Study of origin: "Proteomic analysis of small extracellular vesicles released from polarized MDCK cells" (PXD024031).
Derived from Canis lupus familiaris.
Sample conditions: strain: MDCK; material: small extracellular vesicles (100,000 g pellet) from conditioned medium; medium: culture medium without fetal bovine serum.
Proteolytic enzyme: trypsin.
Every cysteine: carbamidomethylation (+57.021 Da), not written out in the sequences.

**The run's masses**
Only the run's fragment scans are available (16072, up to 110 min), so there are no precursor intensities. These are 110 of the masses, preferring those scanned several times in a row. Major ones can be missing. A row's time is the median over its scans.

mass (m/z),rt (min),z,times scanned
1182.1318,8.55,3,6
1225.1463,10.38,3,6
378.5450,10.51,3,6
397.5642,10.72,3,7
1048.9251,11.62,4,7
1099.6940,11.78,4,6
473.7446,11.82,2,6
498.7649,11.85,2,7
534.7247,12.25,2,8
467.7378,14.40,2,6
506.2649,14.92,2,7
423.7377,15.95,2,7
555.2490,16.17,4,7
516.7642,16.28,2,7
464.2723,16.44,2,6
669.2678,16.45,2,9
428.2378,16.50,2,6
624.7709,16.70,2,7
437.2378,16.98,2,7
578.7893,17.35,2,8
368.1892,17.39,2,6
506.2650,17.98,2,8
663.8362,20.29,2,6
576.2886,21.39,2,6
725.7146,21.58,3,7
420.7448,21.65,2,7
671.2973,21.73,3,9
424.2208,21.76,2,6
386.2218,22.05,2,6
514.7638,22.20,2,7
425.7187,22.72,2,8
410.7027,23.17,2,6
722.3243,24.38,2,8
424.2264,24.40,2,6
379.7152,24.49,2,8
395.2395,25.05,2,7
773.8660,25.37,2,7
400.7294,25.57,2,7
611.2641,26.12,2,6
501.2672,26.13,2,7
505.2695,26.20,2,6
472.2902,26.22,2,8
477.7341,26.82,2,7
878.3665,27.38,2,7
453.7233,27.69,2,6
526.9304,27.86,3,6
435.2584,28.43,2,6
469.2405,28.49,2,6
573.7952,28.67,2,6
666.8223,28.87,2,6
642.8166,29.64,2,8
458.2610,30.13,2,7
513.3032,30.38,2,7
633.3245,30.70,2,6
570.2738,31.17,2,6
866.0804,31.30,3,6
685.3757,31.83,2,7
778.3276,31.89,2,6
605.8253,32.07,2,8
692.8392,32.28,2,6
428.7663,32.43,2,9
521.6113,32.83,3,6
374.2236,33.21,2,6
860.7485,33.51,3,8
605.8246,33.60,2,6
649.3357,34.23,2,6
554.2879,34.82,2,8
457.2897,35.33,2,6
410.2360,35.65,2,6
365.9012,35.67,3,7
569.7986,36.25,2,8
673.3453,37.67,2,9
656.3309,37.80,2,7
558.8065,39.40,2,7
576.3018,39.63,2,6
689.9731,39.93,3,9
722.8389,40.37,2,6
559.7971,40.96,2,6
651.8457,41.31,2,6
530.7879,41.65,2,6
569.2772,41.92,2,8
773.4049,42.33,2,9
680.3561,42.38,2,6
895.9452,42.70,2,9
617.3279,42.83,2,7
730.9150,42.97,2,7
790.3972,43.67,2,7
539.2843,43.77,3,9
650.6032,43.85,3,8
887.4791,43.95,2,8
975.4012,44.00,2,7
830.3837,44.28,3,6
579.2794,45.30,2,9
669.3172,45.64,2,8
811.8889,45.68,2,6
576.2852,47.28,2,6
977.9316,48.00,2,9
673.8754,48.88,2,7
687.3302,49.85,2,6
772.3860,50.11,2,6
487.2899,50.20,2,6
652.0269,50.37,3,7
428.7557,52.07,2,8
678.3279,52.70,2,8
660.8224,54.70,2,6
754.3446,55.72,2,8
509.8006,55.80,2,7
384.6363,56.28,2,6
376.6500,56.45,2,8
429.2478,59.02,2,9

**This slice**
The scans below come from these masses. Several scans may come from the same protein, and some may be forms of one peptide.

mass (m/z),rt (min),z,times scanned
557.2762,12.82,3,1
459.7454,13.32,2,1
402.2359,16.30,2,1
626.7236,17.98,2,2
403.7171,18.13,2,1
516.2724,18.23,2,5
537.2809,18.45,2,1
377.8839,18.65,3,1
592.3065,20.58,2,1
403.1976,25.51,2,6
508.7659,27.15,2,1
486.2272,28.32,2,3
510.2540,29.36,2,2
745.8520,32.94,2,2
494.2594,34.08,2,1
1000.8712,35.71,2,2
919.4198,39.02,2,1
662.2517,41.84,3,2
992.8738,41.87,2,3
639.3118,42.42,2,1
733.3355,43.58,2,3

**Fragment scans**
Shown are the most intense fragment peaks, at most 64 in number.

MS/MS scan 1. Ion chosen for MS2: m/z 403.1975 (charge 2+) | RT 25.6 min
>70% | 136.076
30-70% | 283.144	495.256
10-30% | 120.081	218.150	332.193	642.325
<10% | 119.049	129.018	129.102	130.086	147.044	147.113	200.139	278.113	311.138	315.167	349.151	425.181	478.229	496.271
Peptide call: not identified

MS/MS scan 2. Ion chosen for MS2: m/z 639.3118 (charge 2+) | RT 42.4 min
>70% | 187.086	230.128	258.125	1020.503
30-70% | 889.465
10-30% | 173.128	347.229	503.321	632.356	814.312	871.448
Peptide call: AWMEQEGVTVK
Posterior probability: 0.99
Protein: Annexin (A0A8C0LUY5)
Peaks accounted for: 230.128 -> a2, 258.125 -> b2, 347.229 -> y3, 503.321 -> y5, 632.356 -> y6, 814.312 -> b7-H2O, 871.448 -> y8-H2O, 889.465 -> y8, 1020.503 -> y9

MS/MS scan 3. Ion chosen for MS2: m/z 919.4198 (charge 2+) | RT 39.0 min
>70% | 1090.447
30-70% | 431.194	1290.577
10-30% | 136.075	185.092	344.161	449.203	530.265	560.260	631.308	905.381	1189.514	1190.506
Peptide call: SPYTVTVGQACNPGACR
Posterior probability: 0.90
Protein: Filamin A (FLNA, A0A8C0TBZ3)
Peaks accounted for: 136.075 -> immonium Y, 185.092 -> b2, 431.194 -> b4-H2O, 449.203 -> b4, 530.265 -> b5-H2O, 560.260 -> y5, 631.308 -> b6-H2O, 905.381 -> y8, 1090.447 -> y10, 1189.514 -> y11, 1290.577 -> y12

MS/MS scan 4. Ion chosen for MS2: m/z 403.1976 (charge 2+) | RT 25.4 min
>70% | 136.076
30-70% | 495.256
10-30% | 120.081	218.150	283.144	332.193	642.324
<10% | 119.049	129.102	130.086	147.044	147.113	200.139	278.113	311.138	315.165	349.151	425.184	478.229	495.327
Peptide call: no reliable match

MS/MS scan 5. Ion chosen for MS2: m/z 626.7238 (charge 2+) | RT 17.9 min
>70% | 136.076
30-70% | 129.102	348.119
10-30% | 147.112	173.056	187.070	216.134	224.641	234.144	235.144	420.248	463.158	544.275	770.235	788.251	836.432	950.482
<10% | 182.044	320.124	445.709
Peptide call: no reliable match

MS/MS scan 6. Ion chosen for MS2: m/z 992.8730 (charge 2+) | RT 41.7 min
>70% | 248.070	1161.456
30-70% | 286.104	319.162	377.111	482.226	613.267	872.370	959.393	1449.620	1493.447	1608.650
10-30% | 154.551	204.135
Peptide call: SCECSSLSDSCVMYDGK
Posterior probability: 0.99
Protein: Tetraspanin (TSPAN8, A0A8C0S7T2)
Peaks accounted for: 204.135 -> y2, 248.070 -> b2, 319.162 -> y3, 377.111 -> b3, 482.226 -> y4, 613.267 -> y5, 872.370 -> y7, 959.393 -> y8, 1161.456 -> y10, 1608.650 -> y14

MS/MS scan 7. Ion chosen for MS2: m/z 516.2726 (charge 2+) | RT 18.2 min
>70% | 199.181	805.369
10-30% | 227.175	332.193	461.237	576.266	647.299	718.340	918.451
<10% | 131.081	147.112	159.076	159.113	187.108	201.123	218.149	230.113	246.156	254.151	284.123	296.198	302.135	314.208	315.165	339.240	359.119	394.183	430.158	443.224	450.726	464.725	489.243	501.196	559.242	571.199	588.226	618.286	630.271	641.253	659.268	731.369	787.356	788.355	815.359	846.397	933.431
Peptide call: LLSAADENAK
Posterior probability: 0.99
Protein: Tetraspanin (TSPAN8, A0A8C0S7T2)
Peaks accounted for: 131.081 -> internal SA-CO, 147.112 -> y1, 159.076 -> internal SA, 199.181 -> a2, 201.123 -> y2-NH3, 218.149 -> y2, 227.175 -> b2, 230.113 -> internal SAA, 296.198 -> b3-H2O, 314.208 -> b3, 315.165 -> y3-NH3, 332.193 -> y3, 359.119 -> internal DEN, 394.183 -> y8-H2O(2+), 430.158 -> internal ADEN, 443.224 -> y4-H2O, 450.726 -> y9-H2O(2+), 461.237 -> y4, 559.242 -> y5-NH3, 576.266 -> y5, 630.271 -> y6-NH3, 647.299 -> y6, 718.340 -> y7, 787.356 -> y8-H2O, 788.355 -> y8-NH3, 805.369 -> y8, 918.451 -> y9

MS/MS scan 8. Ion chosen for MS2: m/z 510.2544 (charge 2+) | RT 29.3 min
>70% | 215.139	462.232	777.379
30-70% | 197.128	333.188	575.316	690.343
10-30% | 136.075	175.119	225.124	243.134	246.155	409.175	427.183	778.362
Peptide call: ELSDLESAR
Posterior probability: 0.99
Protein: Multifunctional protein CAD (CAD, A0A8C0MFG4)
Peaks accounted for: 175.119 -> y1, 215.139 -> a2, 225.124 -> b2-H2O, 243.134 -> b2, 246.155 -> y2, 333.188 -> y3, 427.183 -> b4-H2O, 462.232 -> y4, 575.316 -> y5, 690.343 -> y6, 777.379 -> y7

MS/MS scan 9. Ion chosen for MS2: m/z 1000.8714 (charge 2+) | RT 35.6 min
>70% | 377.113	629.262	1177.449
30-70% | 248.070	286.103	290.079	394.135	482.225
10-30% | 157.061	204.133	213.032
Compared with scan 6, this peptide measures about 16.00 Da heavier. Recurring here: scan 6's b2, b3, y2 and y4. Shifted by that mass: scan 6's y5 to 629.262, y10 to 1177.449.
Peptide call: SCECSSLSDSCVM[Oxidation]YDGK
Posterior probability: 0.90
Protein: Tetraspanin (TSPAN8, A0A8C0S7T2)
Peaks accounted for: 204.133 -> y2, 248.070 -> b2, 290.079 -> internal CE, 377.113 -> b3, 482.225 -> y4, 629.262 -> y5, 1177.449 -> y10

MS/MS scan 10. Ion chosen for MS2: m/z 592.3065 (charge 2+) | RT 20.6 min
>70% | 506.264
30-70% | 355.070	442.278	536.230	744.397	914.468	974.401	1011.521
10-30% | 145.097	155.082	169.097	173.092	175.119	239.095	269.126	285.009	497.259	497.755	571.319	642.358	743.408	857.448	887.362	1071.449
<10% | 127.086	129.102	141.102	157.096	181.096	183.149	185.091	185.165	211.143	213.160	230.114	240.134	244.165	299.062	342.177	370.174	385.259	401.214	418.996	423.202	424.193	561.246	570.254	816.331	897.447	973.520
Peptide call: ATPGNTAEGPLR
Posterior probability: 0.99
Protein: Calpain-13 (CAPN13, A0A8P0N833)
Peaks accounted for: 145.097 -> a2, 155.082 -> b2-H2O, 173.092 -> b2, 175.119 -> y1, 183.149 -> internal PL-CO, 211.143 -> internal PL, 269.126 -> internal PGN, 370.174 -> internal TPGN, 385.259 -> y3, 423.202 -> b5-H2O, 442.278 -> y4, 497.259 -> y10-H2O(2+), 497.755 -> y10-NH3(2+), 506.264 -> y10(2+), 570.254 -> internal PGNTAE, 571.319 -> y5, 642.358 -> y6, 743.408 -> y7, 857.448 -> y8, 897.447 -> y9-NH3, 914.468 -> y9, 1011.521 -> y10

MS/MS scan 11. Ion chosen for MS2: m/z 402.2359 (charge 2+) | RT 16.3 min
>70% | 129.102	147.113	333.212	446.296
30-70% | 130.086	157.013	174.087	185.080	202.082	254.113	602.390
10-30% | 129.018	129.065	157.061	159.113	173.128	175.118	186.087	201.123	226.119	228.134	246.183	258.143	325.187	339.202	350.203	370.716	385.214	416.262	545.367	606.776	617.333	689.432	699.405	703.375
Peptide call: NSGVISVK
Posterior probability: 0.99
Protein: Copine-3 (A0A8C0REI1)
Peaks accounted for: 129.102 -> y1-H2O, 130.086 -> y1-NH3, 147.113 -> y1, 173.128 -> internal IS-CO, 174.087 -> a2, 201.123 -> internal IS, 202.082 -> b2, 246.183 -> y2, 333.212 -> y3, 446.296 -> y4, 545.367 -> y5, 602.390 -> y6, 689.432 -> y7

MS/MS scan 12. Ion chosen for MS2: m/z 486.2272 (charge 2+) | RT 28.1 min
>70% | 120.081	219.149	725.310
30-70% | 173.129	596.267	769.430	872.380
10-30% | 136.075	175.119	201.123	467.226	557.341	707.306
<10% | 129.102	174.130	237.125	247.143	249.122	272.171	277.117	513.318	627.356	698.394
Peptide call: VFEEYER
Posterior probability: 0.99
Protein: Annexin (A0A8C0LUY5)
Peaks accounted for: 120.081 -> immonium F, 136.075 -> immonium Y, 175.119 -> y1, 219.149 -> a2, 247.143 -> b2, 249.122 -> internal FE-CO, 277.117 -> internal FE, 467.226 -> y3, 596.267 -> y4, 707.306 -> y5-H2O, 725.310 -> y5, 872.380 -> y6

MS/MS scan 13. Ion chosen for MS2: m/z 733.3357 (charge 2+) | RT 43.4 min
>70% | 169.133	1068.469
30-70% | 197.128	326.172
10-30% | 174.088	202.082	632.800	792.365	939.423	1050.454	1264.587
Peptide call: NSPVEFECINEK
Posterior probability: 0.90
Protein: Copine-3 (A0A8C0REI1)
Peaks accounted for: 169.133 -> internal PV-CO, 174.088 -> a2, 197.128 -> internal PV, 202.082 -> b2, 326.172 -> internal PVE, 632.800 -> y10(2+), 792.365 -> y6, 939.423 -> y7, 1050.454 -> y8-H2O, 1068.469 -> y8, 1264.587 -> y10

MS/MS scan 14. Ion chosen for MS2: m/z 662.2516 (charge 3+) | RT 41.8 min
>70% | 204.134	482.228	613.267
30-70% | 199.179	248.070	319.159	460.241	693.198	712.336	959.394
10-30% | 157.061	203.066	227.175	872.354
The same neutral mass as scan 6, at another charge and at about the same time. Shared peaks include that scan's b2, y2, y3, y4, y5, y7 and y8.
Peptide call: SCECSSLSDSCVMYDGK
Posterior probability: 0.99
Protein: Tetraspanin (TSPAN8, A0A8C0S7T2)
Peaks accounted for: 203.066 -> internal SD, 204.134 -> y2, 248.070 -> b2, 319.159 -> y3, 482.228 -> y4, 613.267 -> y5, 693.198 -> b6-H2O, 712.336 -> y6, 872.354 -> y7, 959.394 -> y8

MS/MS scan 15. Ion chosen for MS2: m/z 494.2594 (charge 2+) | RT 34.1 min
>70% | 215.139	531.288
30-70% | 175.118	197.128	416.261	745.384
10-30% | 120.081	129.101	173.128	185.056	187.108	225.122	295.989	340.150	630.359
Peptide call: EIDVDAVAR
Posterior probability: 0.99
Protein: Multifunctional protein CAD (CAD, A0A8C0MFG4)
Peaks accounted for: 175.118 -> y1, 215.139 -> a2, 225.122 -> b2-H2O, 340.150 -> b3-H2O, 416.261 -> y4, 531.288 -> y5, 630.359 -> y6, 745.384 -> y7

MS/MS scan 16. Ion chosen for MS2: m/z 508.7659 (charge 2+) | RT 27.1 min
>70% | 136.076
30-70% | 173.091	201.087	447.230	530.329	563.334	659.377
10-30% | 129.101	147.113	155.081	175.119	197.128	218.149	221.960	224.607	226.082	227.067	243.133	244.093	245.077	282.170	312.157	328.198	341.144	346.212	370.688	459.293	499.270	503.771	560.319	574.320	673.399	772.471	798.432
Peptide call: EDLEAIQAK
Posterior probability: 0.99
Protein: Exostosin-2 (A0A8C0T858)
Peaks accounted for: 129.101 -> y1-H2O, 147.113 -> y1, 218.149 -> y2, 227.067 -> b2-H2O, 245.077 -> b2, 328.198 -> y3-H2O, 346.212 -> y3, 459.293 -> y4, 530.329 -> y5, 659.377 -> y6, 772.471 -> y7

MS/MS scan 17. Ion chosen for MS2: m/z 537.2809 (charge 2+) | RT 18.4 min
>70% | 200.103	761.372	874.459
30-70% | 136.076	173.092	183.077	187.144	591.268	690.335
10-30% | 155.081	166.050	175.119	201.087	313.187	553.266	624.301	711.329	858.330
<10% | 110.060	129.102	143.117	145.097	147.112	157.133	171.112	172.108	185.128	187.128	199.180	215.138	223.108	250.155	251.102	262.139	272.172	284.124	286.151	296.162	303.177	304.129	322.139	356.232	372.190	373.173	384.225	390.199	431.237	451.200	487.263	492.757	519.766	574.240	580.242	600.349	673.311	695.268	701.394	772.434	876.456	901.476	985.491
Peptide call: AQLAVCQQR
Posterior probability: 0.99
Protein: peptidylprolyl isomerase (FKBP4, E2QWF5)
Peaks accounted for: 143.117 -> internal AV-CO, 157.133 -> internal LA-CO, 171.112 -> internal AV, 172.108 -> a2, 175.119 -> y1, 183.077 -> b2-NH3, 185.128 -> internal LA, 200.103 -> b2, 286.151 -> y2-NH3, 296.162 -> b3-NH3, 303.177 -> y2, 313.187 -> b3, 356.232 -> a4, 384.225 -> b4, 431.237 -> y3, 574.240 -> y4-NH3, 591.268 -> y4, 673.311 -> y5-NH3, 690.335 -> y5, 761.372 -> y6, 874.459 -> y7, 985.491 -> y8-NH3
Likely interfering peptide: AEYSAYQDK/2 at m/z 537.74, with 147.112 -> y1, 201.087 -> b2, 262.139 -> y2, 390.199 -> y3, 553.266 -> y4, 624.301 -> y5, 711.329 -> y6

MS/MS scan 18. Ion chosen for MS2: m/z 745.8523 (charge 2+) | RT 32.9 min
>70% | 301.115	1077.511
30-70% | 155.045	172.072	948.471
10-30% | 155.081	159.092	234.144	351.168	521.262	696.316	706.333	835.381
Peptide call: GNEIELENATGESK
Posterior probability: 0.99
Protein: ATP binding cassette subfamily B member 1 (ABCB1, A0A8I3N2I4)
Peaks accounted for: 155.045 -> b2-NH3, 172.072 -> b2, 234.144 -> y2, 301.115 -> b3, 521.262 -> y5, 706.333 -> y7, 835.381 -> y8, 948.471 -> y9, 1077.511 -> y10

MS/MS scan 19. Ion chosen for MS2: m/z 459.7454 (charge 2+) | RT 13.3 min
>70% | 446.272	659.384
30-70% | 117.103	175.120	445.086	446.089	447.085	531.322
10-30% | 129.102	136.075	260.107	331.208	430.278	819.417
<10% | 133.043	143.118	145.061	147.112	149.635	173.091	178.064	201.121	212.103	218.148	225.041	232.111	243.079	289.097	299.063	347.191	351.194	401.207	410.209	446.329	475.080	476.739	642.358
Peptide call: VCQTVGVR
Posterior probability: 0.99
Protein: Tubulin-specific chaperone D (TBCD, A0A8C0NW79)
Peaks accounted for: 133.043 -> immonium C(cam), 175.120 -> y1, 201.121 -> internal TV, 232.111 -> a2, 260.107 -> b2, 289.097 -> internal CQ, 331.208 -> y3, 401.207 -> y7-H2O(2+), 410.209 -> y7(2+), 430.278 -> y4, 531.322 -> y5, 642.358 -> y6-NH3, 659.384 -> y6, 819.417 -> y7

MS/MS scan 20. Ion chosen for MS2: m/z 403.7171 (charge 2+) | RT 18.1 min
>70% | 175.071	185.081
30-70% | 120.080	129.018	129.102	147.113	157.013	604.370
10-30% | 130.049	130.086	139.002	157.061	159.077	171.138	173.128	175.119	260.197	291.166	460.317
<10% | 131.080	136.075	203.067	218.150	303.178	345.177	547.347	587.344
Peptide call: DSGSSLIK
Posterior probability: 0.99
Protein: ATP binding cassette subfamily B member 1 (ABCB1, A0A8I3N2I4)
Peaks accounted for: 129.102 -> y1-H2O, 130.086 -> y1-NH3, 147.113 -> y1, 175.071 -> a2, 203.067 -> b2, 260.197 -> y2, 345.177 -> internal GSSL, 460.317 -> y4, 547.347 -> y5, 587.344 -> y6-NH3, 604.370 -> y6

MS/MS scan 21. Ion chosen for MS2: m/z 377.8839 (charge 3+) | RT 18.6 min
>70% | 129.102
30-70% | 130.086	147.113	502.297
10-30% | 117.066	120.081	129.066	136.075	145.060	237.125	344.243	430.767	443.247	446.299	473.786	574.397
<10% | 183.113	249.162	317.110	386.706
Peptide call: GAGSGDLKVTVK
Posterior probability: 0.99
Protein: Filamin A (FLNA, A0A8C0TBZ3)
Peaks accounted for: 117.066 -> internal GS-CO, 129.066 -> b2, 129.102 -> y1-H2O, 130.086 -> y1-NH3, 145.060 -> internal GS, 147.113 -> y1, 317.110 -> internal GSGD, 344.243 -> y6(2+), 446.299 -> y4, 473.786 -> y9(2+), 502.297 -> y10(2+), 574.397 -> y5

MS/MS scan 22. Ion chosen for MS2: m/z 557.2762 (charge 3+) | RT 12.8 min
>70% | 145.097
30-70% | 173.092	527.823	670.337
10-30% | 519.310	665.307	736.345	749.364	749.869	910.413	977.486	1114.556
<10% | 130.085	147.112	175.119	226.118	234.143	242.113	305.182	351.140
Peptide call: TASAPQHGALAGSTDASK
Posterior probability: 0.99
Protein: Filamin A (FLNA, A0A8C0TBZ3)
Peaks accounted for: 130.085 -> y1-NH3, 145.097 -> a2, 147.112 -> y1, 173.092 -> b2, 226.118 -> internal PQ, 234.143 -> y2, 242.113 -> b3-H2O, 305.182 -> y3, 665.307 -> y7, 670.337 -> y14(2+), 736.345 -> y8, 749.364 -> y16(2+), 977.486 -> y11, 1114.556 -> y12

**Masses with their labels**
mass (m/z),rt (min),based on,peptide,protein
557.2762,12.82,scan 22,TASAPQHGALAGSTDASK,FLNA
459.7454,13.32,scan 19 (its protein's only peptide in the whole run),VCQTVGVR,TBCD (rests on one peptide)
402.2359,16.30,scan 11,NSGVISVK,Copine-3 (A0A8C0REI1)
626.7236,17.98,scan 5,unknown,-
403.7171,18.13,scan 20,DSGSSLIK,ABCB1
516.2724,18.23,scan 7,LLSAADENAK,TSPAN8
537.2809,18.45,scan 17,AQLAVCQQR,FKBP4
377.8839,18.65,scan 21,GAGSGDLKVTVK,FLNA
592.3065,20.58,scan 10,ATPGNTAEGPLR,CAPN13
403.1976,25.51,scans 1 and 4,unknown,-
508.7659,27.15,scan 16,EDLEAIQAK,Exostosin-2 (A0A8C0T858)
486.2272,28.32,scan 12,VFEEYER,Annexin (A0A8C0LUY5)
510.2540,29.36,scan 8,ELSDLESAR,CAD
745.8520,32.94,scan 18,GNEIELENATGESK,ABCB1
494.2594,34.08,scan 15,EIDVDAVAR,CAD
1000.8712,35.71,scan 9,SCECSSLSDSCVM[Oxidation]YDGK,TSPAN8
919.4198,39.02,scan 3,SPYTVTVGQACNPGACR,FLNA
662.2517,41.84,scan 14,SCECSSLSDSCVMYDGK,TSPAN8
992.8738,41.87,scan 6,SCECSSLSDSCVMYDGK,TSPAN8
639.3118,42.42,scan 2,AWMEQEGVTVK,Annexin (A0A8C0LUY5)
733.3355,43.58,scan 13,NSPVEFECINEK,Copine-3 (A0A8C0REI1)

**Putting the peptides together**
- Scans 2 and 12: 2 peptides of Annexin (A0A8C0LUY5). These scans cover residues 65-75 and 275-281 of its 395 residues.
- Scans 3, 21 and 22: 3 peptides of Filamin A (FLNA, A0A8C0TBZ3). These scans cover residues 468-484, 509-520 and 2541-2558 of its 2646 residues.
- Scans 6, 7, 9 and 14: 2 peptides of Tetraspanin (TSPAN8, A0A8C0S7T2). These scans cover residues 127-136 and 171-187 of its 237 residues.
- Scans 8 and 15: 2 peptides of Multifunctional protein CAD (CAD, A0A8C0MFG4). These scans cover residues 1067-1075 and 1134-1142 of its 2366 residues.
- Scans 11 and 13: 2 peptides of Copine-3 (A0A8C0REI1). These scans cover residues 264-275 and 285-292 of its 555 residues.
- Scans 18 and 20: 2 peptides of ATP binding cassette subfamily B member 1 (ABCB1, A0A8I3N2I4). These scans cover residues 634-647 and 659-666 of its 1321 residues.